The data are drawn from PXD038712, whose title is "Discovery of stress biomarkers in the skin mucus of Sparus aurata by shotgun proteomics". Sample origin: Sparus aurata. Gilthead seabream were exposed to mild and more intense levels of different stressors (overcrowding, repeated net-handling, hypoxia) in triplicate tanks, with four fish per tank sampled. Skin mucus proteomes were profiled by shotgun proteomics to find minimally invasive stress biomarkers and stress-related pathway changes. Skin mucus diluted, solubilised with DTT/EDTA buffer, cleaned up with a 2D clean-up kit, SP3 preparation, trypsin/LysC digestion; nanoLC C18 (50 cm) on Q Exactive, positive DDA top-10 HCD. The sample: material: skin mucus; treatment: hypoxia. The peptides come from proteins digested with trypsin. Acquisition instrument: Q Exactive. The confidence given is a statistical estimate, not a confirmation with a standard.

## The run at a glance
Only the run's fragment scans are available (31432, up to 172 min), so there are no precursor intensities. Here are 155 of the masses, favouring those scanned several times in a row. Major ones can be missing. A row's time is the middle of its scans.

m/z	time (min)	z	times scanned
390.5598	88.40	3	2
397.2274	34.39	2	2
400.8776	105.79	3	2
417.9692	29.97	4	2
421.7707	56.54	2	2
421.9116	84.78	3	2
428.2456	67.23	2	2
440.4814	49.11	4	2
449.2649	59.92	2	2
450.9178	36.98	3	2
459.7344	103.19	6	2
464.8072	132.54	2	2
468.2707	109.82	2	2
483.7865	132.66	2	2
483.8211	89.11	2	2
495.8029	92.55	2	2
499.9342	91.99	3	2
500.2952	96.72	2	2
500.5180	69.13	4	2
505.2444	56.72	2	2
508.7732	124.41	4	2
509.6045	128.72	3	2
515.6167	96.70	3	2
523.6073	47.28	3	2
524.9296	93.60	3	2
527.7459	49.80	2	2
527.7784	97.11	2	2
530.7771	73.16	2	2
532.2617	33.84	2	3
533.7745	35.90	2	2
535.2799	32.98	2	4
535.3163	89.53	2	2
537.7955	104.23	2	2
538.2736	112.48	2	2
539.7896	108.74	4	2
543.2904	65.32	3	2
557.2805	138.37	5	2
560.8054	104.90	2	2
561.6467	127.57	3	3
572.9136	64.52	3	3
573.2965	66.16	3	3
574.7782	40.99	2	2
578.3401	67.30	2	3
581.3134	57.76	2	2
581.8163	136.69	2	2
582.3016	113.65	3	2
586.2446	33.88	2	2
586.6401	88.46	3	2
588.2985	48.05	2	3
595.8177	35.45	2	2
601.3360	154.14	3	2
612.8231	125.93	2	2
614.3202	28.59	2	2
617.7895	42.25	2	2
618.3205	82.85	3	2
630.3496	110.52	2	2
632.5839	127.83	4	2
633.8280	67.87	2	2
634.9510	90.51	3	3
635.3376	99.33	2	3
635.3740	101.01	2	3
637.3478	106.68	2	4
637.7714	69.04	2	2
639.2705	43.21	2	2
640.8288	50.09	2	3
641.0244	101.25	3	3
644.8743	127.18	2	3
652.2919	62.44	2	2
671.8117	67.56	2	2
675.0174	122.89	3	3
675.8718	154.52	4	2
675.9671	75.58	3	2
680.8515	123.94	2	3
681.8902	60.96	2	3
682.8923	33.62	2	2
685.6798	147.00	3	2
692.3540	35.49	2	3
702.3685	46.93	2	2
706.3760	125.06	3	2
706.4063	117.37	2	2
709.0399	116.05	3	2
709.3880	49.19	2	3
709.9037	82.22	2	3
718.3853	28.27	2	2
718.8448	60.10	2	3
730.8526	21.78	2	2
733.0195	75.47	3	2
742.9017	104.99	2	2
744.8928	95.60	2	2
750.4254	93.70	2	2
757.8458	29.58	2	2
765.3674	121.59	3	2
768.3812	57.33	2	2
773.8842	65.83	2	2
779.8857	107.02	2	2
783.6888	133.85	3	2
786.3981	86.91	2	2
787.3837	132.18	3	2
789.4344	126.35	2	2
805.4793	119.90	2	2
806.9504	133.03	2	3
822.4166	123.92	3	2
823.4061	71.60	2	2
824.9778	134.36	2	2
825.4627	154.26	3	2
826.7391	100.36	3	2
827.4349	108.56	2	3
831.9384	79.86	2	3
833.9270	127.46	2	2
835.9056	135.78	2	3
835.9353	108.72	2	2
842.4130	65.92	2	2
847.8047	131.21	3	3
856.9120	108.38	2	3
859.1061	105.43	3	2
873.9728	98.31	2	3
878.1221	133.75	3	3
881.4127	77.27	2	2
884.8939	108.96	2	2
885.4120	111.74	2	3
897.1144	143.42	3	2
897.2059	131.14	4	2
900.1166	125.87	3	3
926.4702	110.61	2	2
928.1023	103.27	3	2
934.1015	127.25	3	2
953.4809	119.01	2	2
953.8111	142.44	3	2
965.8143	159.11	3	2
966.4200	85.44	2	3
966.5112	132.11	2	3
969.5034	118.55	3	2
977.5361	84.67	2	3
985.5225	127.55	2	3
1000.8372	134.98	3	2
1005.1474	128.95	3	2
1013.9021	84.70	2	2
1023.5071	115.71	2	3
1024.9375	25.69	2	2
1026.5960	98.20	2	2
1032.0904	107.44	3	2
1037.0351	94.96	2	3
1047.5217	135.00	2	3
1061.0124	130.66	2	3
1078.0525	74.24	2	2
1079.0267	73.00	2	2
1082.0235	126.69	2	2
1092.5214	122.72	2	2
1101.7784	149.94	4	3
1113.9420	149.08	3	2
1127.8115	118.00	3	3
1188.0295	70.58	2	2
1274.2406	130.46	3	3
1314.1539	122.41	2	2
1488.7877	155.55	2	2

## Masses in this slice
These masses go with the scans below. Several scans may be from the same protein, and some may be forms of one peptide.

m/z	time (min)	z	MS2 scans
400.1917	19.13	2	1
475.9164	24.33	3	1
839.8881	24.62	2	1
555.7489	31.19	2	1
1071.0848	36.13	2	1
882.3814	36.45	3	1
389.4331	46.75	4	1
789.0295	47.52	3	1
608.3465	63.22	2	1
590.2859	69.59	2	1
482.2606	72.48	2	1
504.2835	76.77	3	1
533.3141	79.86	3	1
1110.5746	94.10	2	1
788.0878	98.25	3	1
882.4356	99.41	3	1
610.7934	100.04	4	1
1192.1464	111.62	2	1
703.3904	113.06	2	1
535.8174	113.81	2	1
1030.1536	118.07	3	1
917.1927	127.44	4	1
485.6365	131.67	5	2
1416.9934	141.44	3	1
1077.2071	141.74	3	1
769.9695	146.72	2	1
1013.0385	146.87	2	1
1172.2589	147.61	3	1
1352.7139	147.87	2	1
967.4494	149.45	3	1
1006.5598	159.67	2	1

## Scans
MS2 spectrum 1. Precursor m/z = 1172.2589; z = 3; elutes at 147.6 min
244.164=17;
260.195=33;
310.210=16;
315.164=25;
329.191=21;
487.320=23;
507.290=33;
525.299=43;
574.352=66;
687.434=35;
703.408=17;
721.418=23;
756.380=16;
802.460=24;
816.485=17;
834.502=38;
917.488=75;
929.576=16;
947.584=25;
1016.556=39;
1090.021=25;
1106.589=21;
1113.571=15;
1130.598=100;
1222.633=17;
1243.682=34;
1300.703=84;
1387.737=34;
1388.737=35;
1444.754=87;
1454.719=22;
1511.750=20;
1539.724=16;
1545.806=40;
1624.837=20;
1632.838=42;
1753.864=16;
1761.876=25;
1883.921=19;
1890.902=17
Ions assigned: 260.20 is y2; 487.32 is y4; 244.16 is y4++; 574.35 is y5; 687.43 is y6; 802.46 is y7; 917.49 is y8; 1016.56 is y9; 1130.60 is y10; 1243.68 is y11; 1300.70 is y12; 1387.74 is y13; 1444.75 is y14; 1545.81 is y15; 1632.84 is y16; 1761.88 is y17; 1890.90 is y18; 315.16 is b3; 525.30 is b5; 721.42 is b7; 834.50 is b8; 947.58 is b9; 1222.63 is b11; 1454.72 is b13; 1511.75 is b14; 756.38 is b14++; 1624.84 is b15; 1753.86 is b16; 1113.57 is y10-NH3; 507.29 is b5-H2O; 703.41 is b7-H2O; 816.49 is b8-H2O; 929.58 is b9-H2O; 310.21 is internal-LPV; 1388.74 is y13 iso1
Top candidate: EGKPLPVILC(+57.02)DTMGLEESTGSGLNVDDISNILK
Certainty: 0.99
Also possible: none found

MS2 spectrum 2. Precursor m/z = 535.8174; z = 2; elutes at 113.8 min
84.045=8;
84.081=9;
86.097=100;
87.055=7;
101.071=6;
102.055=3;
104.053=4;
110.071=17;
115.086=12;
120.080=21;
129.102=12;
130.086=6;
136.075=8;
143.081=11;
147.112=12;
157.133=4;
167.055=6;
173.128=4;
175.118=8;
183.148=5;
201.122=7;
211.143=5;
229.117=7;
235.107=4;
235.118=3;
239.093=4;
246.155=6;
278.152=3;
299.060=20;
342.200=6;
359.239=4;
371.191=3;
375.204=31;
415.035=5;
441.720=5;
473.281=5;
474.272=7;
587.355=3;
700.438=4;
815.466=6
Ions assigned: 147.11 is y1; 278.15 is y2; 375.20 is y3; 474.27 is y4; 587.36 is y5; 700.44 is y6; 815.47 is y7; 143.08 is b2; 371.19 is b4; 129.10 is y1-H2O; 130.09 is y1-NH3; 115.09 is a2; 201.12 is internal-LD-CO; 229.12 is internal-LD; 342.20 is internal-LDL; 84.08 is Imm-K-NH3; 86.10 is Imm-L/I; 104.05 is Imm-M
Top candidate: AALDLLVPMK
Certainty: 0.99
Also possible: none found

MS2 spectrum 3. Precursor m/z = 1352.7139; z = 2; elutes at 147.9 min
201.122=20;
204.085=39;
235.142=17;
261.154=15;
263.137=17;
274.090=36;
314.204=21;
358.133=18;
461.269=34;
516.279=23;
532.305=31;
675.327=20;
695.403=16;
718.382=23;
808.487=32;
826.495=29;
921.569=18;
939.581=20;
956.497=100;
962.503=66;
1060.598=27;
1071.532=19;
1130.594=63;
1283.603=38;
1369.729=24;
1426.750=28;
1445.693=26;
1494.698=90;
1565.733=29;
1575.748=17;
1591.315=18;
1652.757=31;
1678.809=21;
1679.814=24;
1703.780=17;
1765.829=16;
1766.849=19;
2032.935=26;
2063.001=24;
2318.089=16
Ions assigned: 675.33 is y6; 956.50 is y9; 1071.53 is y10; 1283.60 is y12; 1494.70 is y14; 1565.73 is y15; 1652.76 is y16; 201.12 is b2; 314.20 is b3; 826.50 is b8; 939.58 is b9; 808.49 is b8-H2O; 921.57 is b9-H2O
Top candidate: TVLLSIQALLSAPNPDDPLANDVAEK
Certainty: 0.90
Also possible: none found

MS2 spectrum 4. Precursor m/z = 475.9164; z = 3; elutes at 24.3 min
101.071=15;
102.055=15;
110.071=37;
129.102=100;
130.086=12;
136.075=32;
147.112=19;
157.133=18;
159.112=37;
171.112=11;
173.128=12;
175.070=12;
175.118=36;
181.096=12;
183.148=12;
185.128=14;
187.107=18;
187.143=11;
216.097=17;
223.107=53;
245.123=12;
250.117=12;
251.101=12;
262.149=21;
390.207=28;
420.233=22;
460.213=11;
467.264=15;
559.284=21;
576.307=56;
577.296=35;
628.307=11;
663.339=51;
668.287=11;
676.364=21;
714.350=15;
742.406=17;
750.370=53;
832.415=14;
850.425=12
Ions assigned: 175.12 is y1; 262.15 is y2; 390.21 is y3; 576.31 is y5; 663.34 is y6; 750.37 is y7; 251.10 is b2; 577.30 is b5; 676.36 is b6; 850.43 is b8; 245.12 is y2-NH3; 460.21 is y4-NH3; 181.10 is b3-H2O++; 559.28 is b5-H2O; 832.42 is b8-H2O; 223.11 is a2; 159.11 is internal-VS-CO; 175.07 is internal-SS; 187.11 is internal-VS; 216.10 is internal-SQ; 101.07 is Imm-Q; 136.08 is Imm-Y
Top candidate: SYKPTVSSVSQSR
Certainty: 0.99
Also possible: none found

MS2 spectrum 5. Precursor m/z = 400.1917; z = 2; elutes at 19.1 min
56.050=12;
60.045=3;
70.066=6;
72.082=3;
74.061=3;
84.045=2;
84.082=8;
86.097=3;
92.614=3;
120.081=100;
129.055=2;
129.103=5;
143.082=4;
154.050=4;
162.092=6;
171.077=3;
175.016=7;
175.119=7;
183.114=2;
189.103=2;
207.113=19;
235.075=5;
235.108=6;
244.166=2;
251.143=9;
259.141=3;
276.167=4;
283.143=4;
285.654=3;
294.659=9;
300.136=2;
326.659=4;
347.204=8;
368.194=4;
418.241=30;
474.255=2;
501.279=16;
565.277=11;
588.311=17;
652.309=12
Ions assigned: 175.12 is y1; 276.17 is y2; 347.20 is y3; 418.24 is y4; 565.28 is y5; 283.14 is y5++; 652.31 is y6; 326.66 is y6++; 235.11 is b2; 259.14 is y2-NH3; 501.28 is y5-CH4SO; 251.14 is y5-CH4SO++; 588.31 is y6-CH4SO; 294.66 is y6-CH4SO++; 207.11 is a2; 368.19 is prec-CH4SO++; 143.08 is internal-AA; 235.08 is internal-SM(+15.99); 60.05 is Imm-S; 74.06 is Imm-T; 120.08 is Imm-F
Top candidate: FSM(+15.99)AATR
Certainty: 0.99
Also possible: none found

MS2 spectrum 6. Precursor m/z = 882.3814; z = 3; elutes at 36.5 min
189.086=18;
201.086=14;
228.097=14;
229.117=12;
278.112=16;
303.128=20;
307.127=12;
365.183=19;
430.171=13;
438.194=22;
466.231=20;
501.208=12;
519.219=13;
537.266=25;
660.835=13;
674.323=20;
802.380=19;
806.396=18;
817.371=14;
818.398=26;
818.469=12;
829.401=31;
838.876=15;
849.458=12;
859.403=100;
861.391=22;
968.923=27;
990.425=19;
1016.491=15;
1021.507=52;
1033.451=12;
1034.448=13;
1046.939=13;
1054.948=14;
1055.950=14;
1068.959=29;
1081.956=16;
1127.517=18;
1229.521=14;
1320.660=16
Ions assigned: 365.18 is y3; 466.23 is y4; 537.27 is y5; 674.32 is y6; 802.38 is y8; 859.40 is y9; 1016.49 is y10; 838.88 is y17++; 990.43 is y20++; 1054.95 is y21++; 189.09 is b2; 303.13 is b4; 1127.52 is y11-NH3; 1081.96 is y22-NH3++; 228.10 is b3-H2O; 519.22 is b6-H2O; 201.09 is internal-AE; 278.11 is internal-GGY
Top candidate: STGGYAESESGESGAMQR(+0.98)GGAHATSMK
Certainty: 0.40
Also possible: none found

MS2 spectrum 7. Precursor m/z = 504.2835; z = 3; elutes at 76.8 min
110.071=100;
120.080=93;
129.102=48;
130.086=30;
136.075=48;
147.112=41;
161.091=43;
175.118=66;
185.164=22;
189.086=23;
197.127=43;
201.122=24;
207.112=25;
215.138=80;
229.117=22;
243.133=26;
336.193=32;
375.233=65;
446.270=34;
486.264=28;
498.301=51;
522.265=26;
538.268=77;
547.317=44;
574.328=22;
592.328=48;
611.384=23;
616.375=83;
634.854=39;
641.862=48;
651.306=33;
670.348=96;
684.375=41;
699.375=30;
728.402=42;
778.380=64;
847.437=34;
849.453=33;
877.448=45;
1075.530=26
Ions assigned: 175.12 is y1; 375.23 is y3; 616.38 is y5; 634.85 is y11++; 243.13 is b2; 486.26 is y4-NH3; 778.38 is b7-H2O; 877.45 is b8-H2O; 215.14 is a2
Top candidate: ELQRPDGVLQSLR
Certainty: 0.90
Also possible: none found

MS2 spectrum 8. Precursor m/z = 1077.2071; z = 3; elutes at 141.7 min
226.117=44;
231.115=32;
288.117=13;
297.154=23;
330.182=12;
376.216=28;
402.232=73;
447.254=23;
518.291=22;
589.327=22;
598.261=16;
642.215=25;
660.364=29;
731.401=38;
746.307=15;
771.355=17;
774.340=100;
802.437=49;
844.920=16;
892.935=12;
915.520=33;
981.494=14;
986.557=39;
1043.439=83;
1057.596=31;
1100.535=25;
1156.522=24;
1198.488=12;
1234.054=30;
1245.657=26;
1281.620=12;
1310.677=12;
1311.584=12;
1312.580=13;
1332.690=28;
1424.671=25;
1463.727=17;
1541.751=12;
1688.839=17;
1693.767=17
Ions assigned: 376.22 is y3; 447.25 is y4; 518.29 is y5; 589.33 is y6; 660.36 is y7; 731.40 is y8; 802.44 is y9; 915.52 is y10; 986.56 is y11; 1057.60 is y12; 1245.66 is y14; 1332.69 is y15; 1463.73 is y16; 1688.84 is y18; 844.92 is y18++; 231.12 is b2; 330.18 is b3; 1100.54 is b11; 1310.68 is b13; 1541.75 is b16; 226.12 is internal-PQ; 297.15 is internal-PAQ
Top candidate: MVVPAQTTQGSPIGSSPQMSGMAALAAAAAATQK
Certainty: 0.99
Also possible: none found

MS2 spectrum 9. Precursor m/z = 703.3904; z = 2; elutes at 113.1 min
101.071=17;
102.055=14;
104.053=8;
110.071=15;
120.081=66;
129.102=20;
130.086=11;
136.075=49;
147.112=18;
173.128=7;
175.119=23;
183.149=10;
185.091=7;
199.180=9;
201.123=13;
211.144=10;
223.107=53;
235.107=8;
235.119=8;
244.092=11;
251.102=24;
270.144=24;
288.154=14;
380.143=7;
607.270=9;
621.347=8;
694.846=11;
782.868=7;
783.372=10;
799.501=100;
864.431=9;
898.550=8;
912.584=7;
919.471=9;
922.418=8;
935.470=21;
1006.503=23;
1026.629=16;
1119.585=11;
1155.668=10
Ions assigned: 175.12 is y1; 799.50 is y7; 912.58 is y8; 1026.63 is y9; 1155.67 is y10; 251.10 is b2; 380.14 is b3; 607.27 is b5; 223.11 is a2; 173.13 is internal-TV-CO; 183.15 is internal-LP-CO; 201.12 is internal-TV; 211.14 is internal-LP; 244.09 is internal-EN; 102.06 is Imm-E; 136.08 is Imm-Y
Top candidate: SYENLPTVLLTR
Certainty: 0.90
Also possible: none found

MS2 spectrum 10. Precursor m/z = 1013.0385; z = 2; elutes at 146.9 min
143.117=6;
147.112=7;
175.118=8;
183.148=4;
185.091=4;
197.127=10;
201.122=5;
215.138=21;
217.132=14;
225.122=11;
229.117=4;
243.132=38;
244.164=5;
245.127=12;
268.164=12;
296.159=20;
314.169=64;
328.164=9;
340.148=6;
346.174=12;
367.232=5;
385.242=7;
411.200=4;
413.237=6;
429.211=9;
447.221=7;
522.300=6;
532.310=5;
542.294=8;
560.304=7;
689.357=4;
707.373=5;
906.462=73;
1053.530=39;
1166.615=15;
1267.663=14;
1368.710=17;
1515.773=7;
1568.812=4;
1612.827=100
Ions assigned: 175.12 is y1; 522.30 is y4; 906.46 is y8; 1053.53 is y9; 1166.62 is y10; 1267.66 is y11; 1368.71 is y12; 1515.77 is y13; 1612.83 is y14; 243.13 is b2; 314.17 is b3; 413.24 is b4; 225.12 is b2-H2O; 296.16 is b3-H2O; 215.14 is a2; 385.24 is a4; 197.13 is internal-VP; 217.13 is internal-PF-CO; 245.13 is internal-PF; 268.16 is internal-AVP; 328.16 is internal-PFT-H2O; 346.17 is internal-PFT; 447.22 is internal-PFTT; 560.30 is internal-PFTTL; 707.37 is internal-PFTTLF
Top candidate: ELAVPFTTLFPGTEYIAR
Certainty: 0.99
Also possible: none found

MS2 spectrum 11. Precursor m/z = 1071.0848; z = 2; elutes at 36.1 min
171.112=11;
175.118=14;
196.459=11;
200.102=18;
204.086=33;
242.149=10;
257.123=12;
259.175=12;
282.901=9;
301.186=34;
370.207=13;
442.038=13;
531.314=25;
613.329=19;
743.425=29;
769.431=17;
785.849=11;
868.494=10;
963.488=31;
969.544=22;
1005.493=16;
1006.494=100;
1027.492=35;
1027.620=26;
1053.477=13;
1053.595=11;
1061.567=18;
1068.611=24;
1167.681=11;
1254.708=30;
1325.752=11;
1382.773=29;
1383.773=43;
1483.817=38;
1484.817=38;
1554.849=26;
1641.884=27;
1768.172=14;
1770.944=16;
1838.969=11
Ions assigned: 301.19 is y3; 613.33 is y6; 769.43 is y7; 868.49 is y8; 969.54 is y9; 1068.61 is y10; 1167.68 is y11; 1254.71 is y12; 1325.75 is y13; 1382.77 is y14; 1483.82 is y15; 1554.85 is y16; 1641.88 is y17; 171.11 is b2; 242.15 is b3; 370.21 is b4; 1838.97 is b19; 1061.57 is prec-NH3++; 200.10 is internal-AQ; 257.12 is internal-QQ; 1383.77 is y14 iso1; 1484.82 is y15 iso1
Top candidate: VAAQQSATGASVVTVRPSQPGK with an M+2 precursor
Certainty: 0.99
Also possible: none found

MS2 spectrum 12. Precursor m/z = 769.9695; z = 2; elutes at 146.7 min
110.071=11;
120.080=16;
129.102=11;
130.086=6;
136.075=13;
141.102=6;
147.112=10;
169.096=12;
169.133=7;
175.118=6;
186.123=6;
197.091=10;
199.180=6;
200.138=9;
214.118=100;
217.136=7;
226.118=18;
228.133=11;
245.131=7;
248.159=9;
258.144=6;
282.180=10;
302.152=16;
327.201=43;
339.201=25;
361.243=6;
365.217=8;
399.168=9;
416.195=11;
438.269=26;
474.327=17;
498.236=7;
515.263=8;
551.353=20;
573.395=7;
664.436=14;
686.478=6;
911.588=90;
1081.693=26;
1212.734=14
Ions assigned: 147.11 is y1; 248.16 is y2; 361.24 is y3; 474.33 is y4; 573.40 is y5; 686.48 is y6; 911.59 is y8; 1081.69 is y10; 1212.73 is y11; 214.12 is b2; 327.20 is b3; 515.26 is b5; 129.10 is y1-H2O; 130.09 is y1-NH3; 197.09 is b2-NH3; 498.24 is b5-NH3; 186.12 is a2; 200.14 is internal-NL-CO; 217.14 is internal-LM-CO; 226.12 is internal-PQ; 228.13 is internal-NL; 245.13 is internal-LM; 302.15 is internal-LMG; 339.20 is internal-IPQ; 416.20 is internal-NLMG; 438.27 is internal-PQLV; 551.35 is internal-PQLVL; 664.44 is internal-PQLVLL
Top candidate: VNLMGIPQLVLLTK
Certainty: 0.99
Also possible: none found

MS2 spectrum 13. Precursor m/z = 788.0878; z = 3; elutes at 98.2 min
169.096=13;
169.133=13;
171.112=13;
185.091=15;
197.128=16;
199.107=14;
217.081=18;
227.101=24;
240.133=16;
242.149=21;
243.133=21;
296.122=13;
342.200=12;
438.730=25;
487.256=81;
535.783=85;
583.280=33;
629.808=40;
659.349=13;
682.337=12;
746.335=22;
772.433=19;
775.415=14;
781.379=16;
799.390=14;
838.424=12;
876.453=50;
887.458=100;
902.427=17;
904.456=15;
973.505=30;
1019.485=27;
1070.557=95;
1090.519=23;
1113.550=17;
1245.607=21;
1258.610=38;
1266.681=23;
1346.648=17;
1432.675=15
Ions assigned: 876.45 is y7; 438.73 is y7++; 973.51 is y8; 487.26 is y8++; 1070.56 is y9; 535.78 is y9++; 1266.68 is y11; 199.11 is b2; 583.28 is b5; 781.38 is b7; 171.11 is a2; 169.10 is internal-PA; 169.13 is internal-PV-CO; 197.13 is internal-PV; 242.15 is internal-QL
Top candidate: PTQQQPTLTTPVPPPAEYQLR
Certainty: 0.90
Also possible: none found

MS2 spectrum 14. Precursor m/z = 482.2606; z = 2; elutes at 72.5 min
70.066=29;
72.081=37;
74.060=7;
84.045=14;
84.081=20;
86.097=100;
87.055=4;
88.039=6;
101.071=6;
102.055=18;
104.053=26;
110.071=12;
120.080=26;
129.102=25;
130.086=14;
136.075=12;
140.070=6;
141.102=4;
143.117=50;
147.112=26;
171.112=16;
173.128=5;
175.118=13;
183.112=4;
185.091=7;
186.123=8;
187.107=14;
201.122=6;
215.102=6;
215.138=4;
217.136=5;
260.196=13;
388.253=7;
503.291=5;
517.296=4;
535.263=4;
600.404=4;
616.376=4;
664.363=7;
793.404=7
Ions assigned: 147.11 is y1; 260.20 is y2; 388.25 is y4; 517.30 is y5; 664.36 is y6; 793.40 is y7; 171.11 is b2; 129.10 is y1-H2O; 130.09 is y1-NH3; 143.12 is a2; 84.05 is Imm-E-H2O; 84.08 is Imm-K-NH3; 86.10 is Imm-L/I; 102.06 is Imm-E; 120.08 is Imm-F
Top candidate: GLEFEGALK
Certainty: 0.99
Also possible: none found

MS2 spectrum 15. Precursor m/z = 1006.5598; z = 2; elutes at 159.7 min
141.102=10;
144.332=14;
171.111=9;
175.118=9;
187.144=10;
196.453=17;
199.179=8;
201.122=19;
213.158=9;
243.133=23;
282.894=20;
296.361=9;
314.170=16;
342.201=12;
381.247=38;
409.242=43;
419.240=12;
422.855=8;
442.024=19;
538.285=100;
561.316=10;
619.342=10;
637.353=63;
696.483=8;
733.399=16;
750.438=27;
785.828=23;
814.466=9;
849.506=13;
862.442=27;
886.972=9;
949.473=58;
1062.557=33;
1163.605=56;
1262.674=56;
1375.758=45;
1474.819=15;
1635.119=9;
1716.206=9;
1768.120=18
Ions assigned: 175.12 is y1; 419.24 is y3; 561.32 is y5; 733.40 is y7; 862.44 is y8; 949.47 is y9; 1062.56 is y10; 1163.61 is y11; 1262.67 is y12; 1375.76 is y13; 1474.82 is y14; 409.24 is b4; 538.29 is b5; 637.35 is b6; 750.44 is b7; 849.51 is b8; 619.34 is b6-H2O; 381.25 is a4; 201.12 is internal-VT; 213.16 is internal-VI; 243.13 is internal-LE; 314.17 is internal-ALE; 342.20 is internal-LEV
Top candidate: (-17.03)-QLALEVIVTLSETAAAMLR
Certainty: 0.99
Also possible: none found

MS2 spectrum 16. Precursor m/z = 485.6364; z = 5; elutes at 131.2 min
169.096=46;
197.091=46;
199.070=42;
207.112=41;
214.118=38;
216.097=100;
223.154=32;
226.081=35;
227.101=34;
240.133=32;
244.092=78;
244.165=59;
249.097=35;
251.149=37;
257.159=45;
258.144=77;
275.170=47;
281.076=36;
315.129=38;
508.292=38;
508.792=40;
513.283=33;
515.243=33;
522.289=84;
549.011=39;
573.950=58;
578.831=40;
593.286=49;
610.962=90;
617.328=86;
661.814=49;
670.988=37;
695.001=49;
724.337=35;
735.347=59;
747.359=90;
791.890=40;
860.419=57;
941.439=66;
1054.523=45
Ions assigned: 275.17 is y2; 747.36 is y6; 941.44 is y8; 1054.52 is y9; 593.29 is y10++; 661.81 is y11++; 735.35 is y12++; 791.89 is y13++; 860.42 is y14++; 573.95 is y14+++; 670.99 is y16+++; 214.12 is b2; 257.16 is y2-H2O; 258.14 is y2-NH3; 515.24 is y4-NH3; 197.09 is b2-NH3; 315.13 is internal-NEA
Top candidate: VNEAYQHLFHMLGHSQQEQK
Certainty: 0.99
Also possible: none found

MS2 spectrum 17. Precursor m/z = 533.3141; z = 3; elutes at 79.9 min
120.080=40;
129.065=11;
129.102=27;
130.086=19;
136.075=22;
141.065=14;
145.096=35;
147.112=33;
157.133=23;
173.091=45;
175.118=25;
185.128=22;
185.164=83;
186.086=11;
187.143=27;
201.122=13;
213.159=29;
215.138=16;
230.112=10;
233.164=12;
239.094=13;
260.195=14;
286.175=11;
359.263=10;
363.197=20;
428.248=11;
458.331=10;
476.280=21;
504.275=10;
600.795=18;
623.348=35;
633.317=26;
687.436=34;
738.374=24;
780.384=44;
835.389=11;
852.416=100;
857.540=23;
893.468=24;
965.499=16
Ions assigned: 147.11 is y1; 260.20 is y2; 359.26 is y3; 458.33 is y4; 687.44 is y6; 857.54 is y8; 185.13 is b2; 286.18 is b3; 428.25 is b5; 129.10 is y1-H2O; 130.09 is y1-NH3; 157.13 is a2
Top candidate: LATAAGQQGLTQVVLK
Certainty: 0.99
Also possible: none found
Further peaks fit a co-eluting peptide: VLNDFLSTR, charge 2, m/z 532.79; its peaks: 175.12 is y1; 213.16 is b2; 363.20 is y3; 476.28 is y4; 623.35 is y5; 738.37 is y6; 852.42 is y7; 965.50 is y8

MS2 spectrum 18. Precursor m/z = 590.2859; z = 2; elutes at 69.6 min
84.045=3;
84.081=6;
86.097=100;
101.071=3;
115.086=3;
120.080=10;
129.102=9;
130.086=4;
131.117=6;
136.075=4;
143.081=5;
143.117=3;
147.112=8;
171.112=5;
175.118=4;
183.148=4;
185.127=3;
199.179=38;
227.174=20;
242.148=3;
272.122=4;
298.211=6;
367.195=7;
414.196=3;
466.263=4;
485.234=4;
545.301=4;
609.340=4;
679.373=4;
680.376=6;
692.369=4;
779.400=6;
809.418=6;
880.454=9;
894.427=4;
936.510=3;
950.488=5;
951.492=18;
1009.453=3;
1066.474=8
Ions assigned: 175.12 is y1; 545.30 is y4; 692.37 is y5; 779.40 is y6; 894.43 is y7; 1009.45 is y8; 1066.47 is y9; 171.11 is b2; 143.12 is a2; 242.15 is internal-QL; 84.05 is Imm-E-H2O; 86.10 is Imm-L/I; 101.07 is Imm-Q; 120.08 is Imm-F
Top candidate: LGDDSFEQLR
Certainty: 0.99
Also possible: none found
Further peaks fit a co-eluting peptide: LLAAEAAAVGYK, charge 2, m/z 588.83; its peaks: 147.11 is y1; 227.17 is b2; 298.21 is b3; 367.20 is y3; 466.26 is y4; 679.37 is y7; 950.49 is y10

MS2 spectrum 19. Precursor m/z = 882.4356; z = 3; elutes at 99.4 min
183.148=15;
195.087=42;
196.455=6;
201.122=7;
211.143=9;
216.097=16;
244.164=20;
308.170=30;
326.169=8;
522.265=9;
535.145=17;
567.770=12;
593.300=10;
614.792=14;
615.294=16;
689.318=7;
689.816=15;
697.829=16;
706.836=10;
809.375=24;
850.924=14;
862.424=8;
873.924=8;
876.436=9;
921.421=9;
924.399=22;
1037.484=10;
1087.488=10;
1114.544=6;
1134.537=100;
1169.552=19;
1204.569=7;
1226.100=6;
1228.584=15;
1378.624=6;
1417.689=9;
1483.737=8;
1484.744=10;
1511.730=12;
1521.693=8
Ions assigned: 522.27 is y4; 593.30 is y5; 809.38 is y7; 924.40 is y8; 1037.48 is y9; 1134.54 is y10; 567.77 is y10++; 1417.69 is y13; 1169.55 is y20++; 1226.10 is y21++; 195.09 is b2; 308.17 is b3; 1114.54 is b9; 1228.58 is b10; 614.79 is b10++; 706.84 is b12++; 1511.73 is b13; 697.83 is b12-H2O++; 1483.74 is a13; 183.15 is internal-LP-CO; 211.14 is internal-LP; 326.17 is internal-LPD; 615.29 is b10++ iso1; 1484.74 is a13 iso1
Top candidate: GHLPDRYQFNPSVPLDSEAPSYR
Certainty: 0.90
Also possible: none found

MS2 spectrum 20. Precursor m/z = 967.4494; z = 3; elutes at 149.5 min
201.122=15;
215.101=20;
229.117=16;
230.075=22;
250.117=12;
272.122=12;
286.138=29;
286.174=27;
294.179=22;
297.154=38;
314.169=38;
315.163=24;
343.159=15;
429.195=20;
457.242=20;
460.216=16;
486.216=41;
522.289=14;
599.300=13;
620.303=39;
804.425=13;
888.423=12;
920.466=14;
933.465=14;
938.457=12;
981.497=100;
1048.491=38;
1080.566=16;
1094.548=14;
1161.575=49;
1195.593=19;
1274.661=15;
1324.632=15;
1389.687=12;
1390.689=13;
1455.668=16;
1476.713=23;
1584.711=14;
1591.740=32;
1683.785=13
Ions assigned: 522.29 is y4; 981.50 is y8; 1080.57 is y9; 1195.59 is y10; 1324.63 is y11; 1455.67 is y12; 1584.71 is y13; 1683.79 is y14; 215.10 is b2; 314.17 is b3; 429.20 is b4; 486.22 is b5; 599.30 is b6; 286.17 is a3; 201.12 is internal-LS; 229.12 is internal-EV; 272.12 is internal-VDG; 286.14 is internal-AVD; 343.16 is internal-AVDG; 460.22 is internal-PSQF
Top candidate: (+42.01)-TAVDGLSDSTEVVEMEDVPSQFFVEK
Certainty: 0.99
Also possible: none found

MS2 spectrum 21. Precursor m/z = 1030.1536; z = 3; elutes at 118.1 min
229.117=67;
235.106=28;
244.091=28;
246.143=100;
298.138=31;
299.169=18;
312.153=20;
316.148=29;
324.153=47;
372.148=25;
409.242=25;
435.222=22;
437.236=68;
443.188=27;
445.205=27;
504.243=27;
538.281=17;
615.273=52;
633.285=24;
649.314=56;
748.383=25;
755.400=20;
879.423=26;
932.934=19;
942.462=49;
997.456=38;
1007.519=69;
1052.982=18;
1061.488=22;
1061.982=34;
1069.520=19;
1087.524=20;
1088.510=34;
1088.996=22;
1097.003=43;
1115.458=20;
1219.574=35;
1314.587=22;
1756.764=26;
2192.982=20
Ions assigned: 246.14 is y2; 1219.57 is y23++; 229.12 is b2; 316.15 is b3; 1087.52 is b10; 299.17 is y3-H2O; 298.14 is b3-H2O; 445.21 is b4-H2O; 633.29 is b6-H2O; 1069.52 is b10-H2O; 312.15 is internal-PDV; 324.15 is internal-PPE; 372.15 is internal-NEQ; 437.24 is internal-PPEL; 443.19 is internal-ANEQ; 649.31 is internal-PPELPD
Top candidate: VESFSTPPELPDVMKPQDSGSTANEQAVQ
Certainty: 0.60
Also possible: none found

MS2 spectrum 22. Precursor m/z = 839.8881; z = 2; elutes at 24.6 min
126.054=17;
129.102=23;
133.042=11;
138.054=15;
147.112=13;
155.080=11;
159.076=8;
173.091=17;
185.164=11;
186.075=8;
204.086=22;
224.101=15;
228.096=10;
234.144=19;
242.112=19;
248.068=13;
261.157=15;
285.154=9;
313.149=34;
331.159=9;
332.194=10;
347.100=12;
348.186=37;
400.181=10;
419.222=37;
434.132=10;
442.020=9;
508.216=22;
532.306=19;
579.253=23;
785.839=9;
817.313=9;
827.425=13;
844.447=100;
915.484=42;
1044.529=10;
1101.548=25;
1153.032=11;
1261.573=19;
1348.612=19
Ions assigned: 147.11 is y1; 234.14 is y2; 348.19 is y3; 419.22 is y4; 532.31 is y5; 844.45 is y8; 915.48 is y9; 1044.53 is y10; 1101.55 is y11; 1261.57 is y12; 1348.61 is y13; 173.09 is b2; 331.16 is b4; 129.10 is y1-H2O; 827.43 is y8-NH3; 155.08 is b2-H2O; 242.11 is b3-H2O; 313.15 is b4-H2O; 400.18 is b5-H2O; 817.31 is b9-H2O; 159.08 is internal-SA; 248.07 is internal-SC(+57.02); 347.10 is internal-C(+57.02)GE; 434.13 is internal-SC(+57.02)GE; 133.04 is Imm-C(cam)
Top candidate: ATSASC(+57.02)GEAPSQIANSK
Certainty: 0.99
Also possible: none found

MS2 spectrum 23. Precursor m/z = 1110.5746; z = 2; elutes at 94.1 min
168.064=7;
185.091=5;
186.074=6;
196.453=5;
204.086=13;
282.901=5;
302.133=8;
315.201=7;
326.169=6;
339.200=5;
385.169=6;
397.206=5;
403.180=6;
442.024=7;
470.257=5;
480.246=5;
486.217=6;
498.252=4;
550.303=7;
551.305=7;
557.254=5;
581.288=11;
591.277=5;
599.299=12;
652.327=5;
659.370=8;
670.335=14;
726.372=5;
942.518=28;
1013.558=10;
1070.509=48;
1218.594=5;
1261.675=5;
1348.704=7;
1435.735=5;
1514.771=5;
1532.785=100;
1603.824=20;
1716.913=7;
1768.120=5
Ions assigned: 315.20 is y3; 659.37 is y7; 942.52 is y10; 1013.56 is y11; 1261.68 is y13; 1348.70 is y14; 1435.74 is y15; 1532.79 is y16; 1603.82 is y17; 1716.91 is y18; 403.18 is b4; 1514.77 is y16-H2O; 185.09 is b2-H2O; 385.17 is b4-H2O; 486.22 is b5-H2O; 599.30 is b6-H2O; 670.34 is b7-H2O; 302.13 is internal-TAE; 470.26 is internal-PSVSV; 591.28 is internal-PSSTFA
Top candidate: TTAETLAPSSTFAPSVSVASPAK
Certainty: 0.99
Also possible: none found

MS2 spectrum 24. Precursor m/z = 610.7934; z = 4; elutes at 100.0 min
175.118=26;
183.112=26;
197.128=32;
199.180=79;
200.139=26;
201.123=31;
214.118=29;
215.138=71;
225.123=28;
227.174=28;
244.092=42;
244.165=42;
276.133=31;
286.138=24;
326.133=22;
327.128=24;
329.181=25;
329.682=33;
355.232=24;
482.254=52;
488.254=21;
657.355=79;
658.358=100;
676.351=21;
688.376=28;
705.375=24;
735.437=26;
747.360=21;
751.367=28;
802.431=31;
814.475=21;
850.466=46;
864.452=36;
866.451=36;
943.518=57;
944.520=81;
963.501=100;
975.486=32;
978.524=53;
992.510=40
Ions assigned: 747.36 is y6; 214.12 is b2; 326.13 is b3-NH3
Top candidate: VNEAYQHLFHM(+15.99)LGHSQQEQK
Certainty: 0.60
Also possible: none found

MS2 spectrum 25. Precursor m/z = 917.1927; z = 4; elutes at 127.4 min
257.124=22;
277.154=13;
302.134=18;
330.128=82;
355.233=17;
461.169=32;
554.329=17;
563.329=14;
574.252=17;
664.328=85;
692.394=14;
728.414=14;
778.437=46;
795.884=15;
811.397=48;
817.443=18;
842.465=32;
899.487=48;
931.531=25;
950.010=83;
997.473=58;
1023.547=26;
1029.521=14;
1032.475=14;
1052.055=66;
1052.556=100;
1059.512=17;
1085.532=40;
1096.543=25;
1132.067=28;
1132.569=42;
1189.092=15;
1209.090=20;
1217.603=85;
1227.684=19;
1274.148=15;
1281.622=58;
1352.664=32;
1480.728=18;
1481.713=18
Ions assigned: 563.33 is y5; 931.53 is y9; 1227.68 is y12; 692.39 is y13++; 778.44 is y15++; 842.47 is y16++; 899.49 is y17++; 950.01 is y18++; 1023.55 is y19++; 1052.06 is y20++; 1132.07 is y21++; 1189.09 is y22++; 1217.60 is y23++; 1274.15 is y24++; 330.13 is b3; 461.17 is b4; 574.25 is b5; 1209.09 is y23-NH3++; 1480.73 is y28-H2O++; 302.13 is a3; 1052.56 is y20++ iso1; 1132.57 is y21++ iso1
Top candidate: DDVMLNDSQTLGNC(+57.02)GFTNQTARPQAPATVGLAFR
Certainty: 0.99
Also possible: none found

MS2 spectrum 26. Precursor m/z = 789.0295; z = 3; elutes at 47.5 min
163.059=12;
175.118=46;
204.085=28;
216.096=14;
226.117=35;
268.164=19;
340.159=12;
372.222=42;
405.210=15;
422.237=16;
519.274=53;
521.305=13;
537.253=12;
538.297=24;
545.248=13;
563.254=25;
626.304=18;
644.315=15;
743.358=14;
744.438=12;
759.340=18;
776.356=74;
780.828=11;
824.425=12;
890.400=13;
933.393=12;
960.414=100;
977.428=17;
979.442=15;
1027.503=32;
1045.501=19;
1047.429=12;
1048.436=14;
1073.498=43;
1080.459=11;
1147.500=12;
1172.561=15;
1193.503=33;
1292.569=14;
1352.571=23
Ions assigned: 519.27 is y5; 340.16 is y6++; 776.36 is y7; 890.40 is y8; 977.43 is y9; 1193.50 is y11; 1292.57 is y12; 545.25 is b4; 644.32 is b5; 759.34 is b6; 960.41 is b8; 1073.50 is b9; 537.25 is b9++; 1172.56 is b10; 626.30 is b5-H2O; 1045.50 is a9
Top candidate: RVC(+57.02)EVDSNIVSESNPC(+57.02)PSTSK
Certainty: 0.99
Also possible: none found

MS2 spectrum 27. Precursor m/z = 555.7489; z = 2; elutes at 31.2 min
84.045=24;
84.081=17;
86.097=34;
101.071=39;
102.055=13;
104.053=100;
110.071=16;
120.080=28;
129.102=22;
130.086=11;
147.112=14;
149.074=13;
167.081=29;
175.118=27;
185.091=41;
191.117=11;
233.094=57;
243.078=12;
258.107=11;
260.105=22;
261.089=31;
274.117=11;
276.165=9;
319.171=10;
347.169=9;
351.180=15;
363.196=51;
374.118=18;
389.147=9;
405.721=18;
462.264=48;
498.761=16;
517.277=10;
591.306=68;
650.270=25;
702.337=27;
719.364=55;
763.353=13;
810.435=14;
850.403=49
Ions assigned: 175.12 is y1; 276.17 is y2; 363.20 is y3; 462.26 is y4; 591.31 is y5; 719.36 is y6; 850.40 is y7; 261.09 is b2; 702.34 is y6-NH3; 351.18 is y6-H2O++; 243.08 is b2-H2O; 374.12 is b3-H2O; 102.06 is a1; 233.09 is a2; 258.11 is internal-QE; 260.11 is internal-MQ; 389.15 is internal-MQE; 84.05 is Imm-E-H2O; 101.07 is Imm-Q; 104.05 is Imm-M
Top candidate: EMMQEVSTR
Certainty: 0.99
Also possible: none found

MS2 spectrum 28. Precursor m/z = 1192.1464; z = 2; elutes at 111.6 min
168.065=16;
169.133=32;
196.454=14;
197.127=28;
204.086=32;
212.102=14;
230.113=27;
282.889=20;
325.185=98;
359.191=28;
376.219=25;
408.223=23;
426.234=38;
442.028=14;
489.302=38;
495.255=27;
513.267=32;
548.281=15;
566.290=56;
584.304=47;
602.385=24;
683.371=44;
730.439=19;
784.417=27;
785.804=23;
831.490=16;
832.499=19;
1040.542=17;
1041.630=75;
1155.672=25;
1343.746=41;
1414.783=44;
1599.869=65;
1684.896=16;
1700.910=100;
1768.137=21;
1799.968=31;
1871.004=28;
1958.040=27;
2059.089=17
Ions assigned: 376.22 is y3; 489.30 is y4; 602.39 is y5; 730.44 is y6; 831.49 is y7; 1041.63 is y9; 1155.67 is y10; 1343.75 is y12; 1414.78 is y13; 1599.87 is y15; 1700.91 is y16; 1799.97 is y17; 1871.00 is y18; 1958.04 is y19; 2059.09 is y20; 197.13 is b2; 325.19 is b3; 426.23 is b4; 513.27 is b5; 584.30 is b6; 683.37 is b7; 784.42 is b8; 1040.54 is b11; 359.19 is y3-NH3; 408.22 is b4-H2O; 495.26 is b5-H2O; 566.29 is b6-H2O; 169.13 is a2; 212.10 is internal-NP; 230.11 is internal-QT
Top candidate: PVQTSAVTGQASTNPLTQIIQTK
Certainty: 0.99
Also possible: none found

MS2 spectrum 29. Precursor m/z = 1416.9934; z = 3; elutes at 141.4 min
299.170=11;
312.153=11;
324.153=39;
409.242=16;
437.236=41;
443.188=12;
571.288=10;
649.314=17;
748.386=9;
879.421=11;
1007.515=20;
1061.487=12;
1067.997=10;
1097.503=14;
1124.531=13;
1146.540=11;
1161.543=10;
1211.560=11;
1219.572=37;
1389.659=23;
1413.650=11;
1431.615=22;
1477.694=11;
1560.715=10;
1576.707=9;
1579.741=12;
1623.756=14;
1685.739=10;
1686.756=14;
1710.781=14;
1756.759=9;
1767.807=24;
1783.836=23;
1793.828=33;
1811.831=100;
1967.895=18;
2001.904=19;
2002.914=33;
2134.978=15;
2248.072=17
Ions assigned: 1431.62 is y14; 2001.90 is y19; 1219.57 is y23++; 1161.54 is b10; 1389.66 is b12; 1623.76 is b14; 1710.78 is b15; 1811.83 is b16; 2134.98 is b19; 1068.00 is b19++; 2248.07 is b20; 1124.53 is b20++; 1579.74 is b28++; 299.17 is y3-H2O; 1793.83 is b16-H2O; 1686.76 is b31-NH3++; 1783.84 is a16; 312.15 is internal-PDV; 324.15 is internal-PPE; 437.24 is internal-PPEL; 443.19 is internal-ANEQ; 571.29 is internal-PDVMK; 649.31 is internal-PPELPD; 2002.91 is y19 iso1
Top candidate: LGDDSFEQLRVESFSTPPELPDVMKPQDSGSTANEQAVQ
Certainty: 0.60
Also possible: none found

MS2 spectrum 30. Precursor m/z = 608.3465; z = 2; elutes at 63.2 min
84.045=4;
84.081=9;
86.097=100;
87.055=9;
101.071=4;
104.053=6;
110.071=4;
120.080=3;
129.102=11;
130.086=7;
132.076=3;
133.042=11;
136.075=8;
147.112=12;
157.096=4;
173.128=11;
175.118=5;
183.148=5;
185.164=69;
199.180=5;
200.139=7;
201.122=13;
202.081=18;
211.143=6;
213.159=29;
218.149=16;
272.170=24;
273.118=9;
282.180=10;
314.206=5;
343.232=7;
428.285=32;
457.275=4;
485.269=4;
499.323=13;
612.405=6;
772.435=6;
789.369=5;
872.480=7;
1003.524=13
Ions assigned: 147.11 is y1; 343.23 is y3; 457.28 is y4; 872.48 is y8; 1003.52 is y9; 213.16 is b2; 129.10 is y1-H2O; 130.09 is y1-NH3; 185.16 is a2; 84.08 is Imm-K-NH3; 86.10 is Imm-L/I; 87.06 is Imm-N; 104.05 is Imm-M
Top candidate: VIMSTNLNPVK
Certainty: 0.90
Also possible: none found

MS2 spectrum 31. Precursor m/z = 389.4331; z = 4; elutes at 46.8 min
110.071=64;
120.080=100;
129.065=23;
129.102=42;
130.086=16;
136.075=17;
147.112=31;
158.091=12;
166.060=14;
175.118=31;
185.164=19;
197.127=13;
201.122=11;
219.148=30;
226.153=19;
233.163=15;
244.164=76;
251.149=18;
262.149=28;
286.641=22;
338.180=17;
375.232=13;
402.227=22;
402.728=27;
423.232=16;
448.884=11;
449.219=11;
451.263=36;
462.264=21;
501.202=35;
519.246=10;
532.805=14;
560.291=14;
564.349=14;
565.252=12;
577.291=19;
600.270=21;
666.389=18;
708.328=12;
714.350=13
Ions assigned: 175.12 is y1; 262.15 is y2; 375.23 is y3; 462.26 is y4; 577.29 is y5; 714.35 is y6; 519.25 is y8++; 158.09 is y1-NH3; 501.20 is b4-NH3; 110.07 is Imm-H
Top candidate: EQIM(+15.99)HWHDSLSR
Certainty: 0.99
Also possible: none found

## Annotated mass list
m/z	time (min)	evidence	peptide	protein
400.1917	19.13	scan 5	FSM(+15.99)AATR	TMOD3
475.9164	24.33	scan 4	SYKPTVSSVSQSR	Interferon-induced protein 44-like (A0A671V4W5)
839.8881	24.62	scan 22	ATSASC(+57.02)GEAPSQIANSK	Microtubule-associated protein futsch-like (A0A671YP83)
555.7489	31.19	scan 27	EMMQEVSTR	Interferon-induced protein 44-like (A0A671V4W5)
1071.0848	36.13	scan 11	VAAQQSATGASVVTVRPSQPGK with an M+2 precursor	hcfc1a
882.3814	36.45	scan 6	STGGYAESESGESGAMQR(+0.98)GGAHATSMK (only a guess)	SNX9, if the peptide is right
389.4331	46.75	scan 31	EQIM(+15.99)HWHDSLSR	SERPINA4
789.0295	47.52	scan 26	RVC(+57.02)EVDSNIVSESNPC(+57.02)PSTSK	SUEL-type lectin domain-containing protein (A0A671U3B8)
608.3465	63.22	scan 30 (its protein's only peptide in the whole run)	VIMSTNLNPVK	ANKMY2 (rests on one peptide)
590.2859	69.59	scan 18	LGDDSFEQLR	elob
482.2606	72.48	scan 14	GLEFEGALK	DPP9
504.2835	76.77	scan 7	ELQRPDGVLQSLR	tbce
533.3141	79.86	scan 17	LATAAGQQGLTQVVLK	hcfc1a
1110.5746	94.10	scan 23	TTAETLAPSSTFAPSVSVASPAK	hcfc1a
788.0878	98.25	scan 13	PTQQQPTLTTPVPPPAEYQLR	BABAM1
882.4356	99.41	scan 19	GHLPDRYQFNPSVPLDSEAPSYR	Interferon-induced protein 44-like (A0A671V4W5)
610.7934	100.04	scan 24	VNEAYQHLFHM(+15.99)LGHSQQEQK (uncertain)	SERPINA4, if the peptide is right
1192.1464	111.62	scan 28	PVQTSAVTGQASTNPLTQIIQTK	hcfc1a
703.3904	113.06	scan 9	SYENLPTVLLTR	tbce
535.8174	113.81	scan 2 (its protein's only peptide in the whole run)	AALDLLVPMK	ZC3HC1 (rests on one peptide)
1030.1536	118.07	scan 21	VESFSTPPELPDVMKPQDSGSTANEQAVQ (uncertain)	elob, if the peptide is right
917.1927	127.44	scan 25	DDVMLNDSQTLGNC(+57.02)GFTNQTARPQAPATVGLAFR	elob
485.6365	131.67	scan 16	VNEAYQHLFHMLGHSQQEQK	SERPINA4
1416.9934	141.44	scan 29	LGDDSFEQLRVESFSTPPELPDVMKPQDSGSTANEQAVQ (uncertain)	elob, if the peptide is right
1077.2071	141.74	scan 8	MVVPAQTTQGSPIGSSPQMSGMAALAAAAAATQK	hcfc1a
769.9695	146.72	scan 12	VNLMGIPQLVLLTK	Interferon-induced protein 44-like (A0A671V4W5)
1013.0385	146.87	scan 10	ELAVPFTTLFPGTEYIAR	DPP9
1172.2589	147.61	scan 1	EGKPLPVILC(+57.02)DTMGLEESTGSGLNVDDISNILK	Interferon-induced protein 44-like (A0A671V4W5)
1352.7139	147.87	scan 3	TVLLSIQALLSAPNPDDPLANDVAEK	UBE2N
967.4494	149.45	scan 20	(+42.01)-TAVDGLSDSTEVVEMEDVPSQFFVEK	DPP9
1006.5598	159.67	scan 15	(-17.03)-QLALEVIVTLSETAAAMLR	IPO5

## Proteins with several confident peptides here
- Scans 1, 4, 12, 19 and 27: 5 peptides of Interferon-induced protein 44-like (LOC115591089, A0A671V4W5). These scans cover residues 292-304, 357-412, 451-464 and 487-495 of its 552 residues.
- Scans 7 and 9: 2 peptides of Tubulin-specific chaperone E (tbce, A0A671VGP7). These scans cover residues 119-130 and 238-250 of its 516 residues.
- Scans 8, 11, 17, 23 and 28: 5 peptides of Host cell factor 1 (hcfc1a, A0A671W5X0). These scans cover residues 448-469, 483-516, 643-665, 770-785 and 1432-1454 of its 1711 residues.
- Scans 10, 14 and 20: 3 peptides of dipeptidyl-peptidase IV (DPP9, A0A671ULT1). These scans cover residues 26-51, 360-377 and 708-716 of its 885 residues.
- Scans 16 and 31: 2 peptides of Serpin peptidase inhibitor, clade A (alpha-1 antiproteinase, antitrypsin), member 1 (SERPINA4, A0A671VHN9). These scans cover residues 138-157 and 316-327 of its 440 residues. Scan 24 may belong here too.
- Scans 18 and 25: 2 peptides of Elongin-B (elob, A0A671YFT1). These scans cover residues 42-85 of its 114 residues. Scans 21 and 29 may belong here too.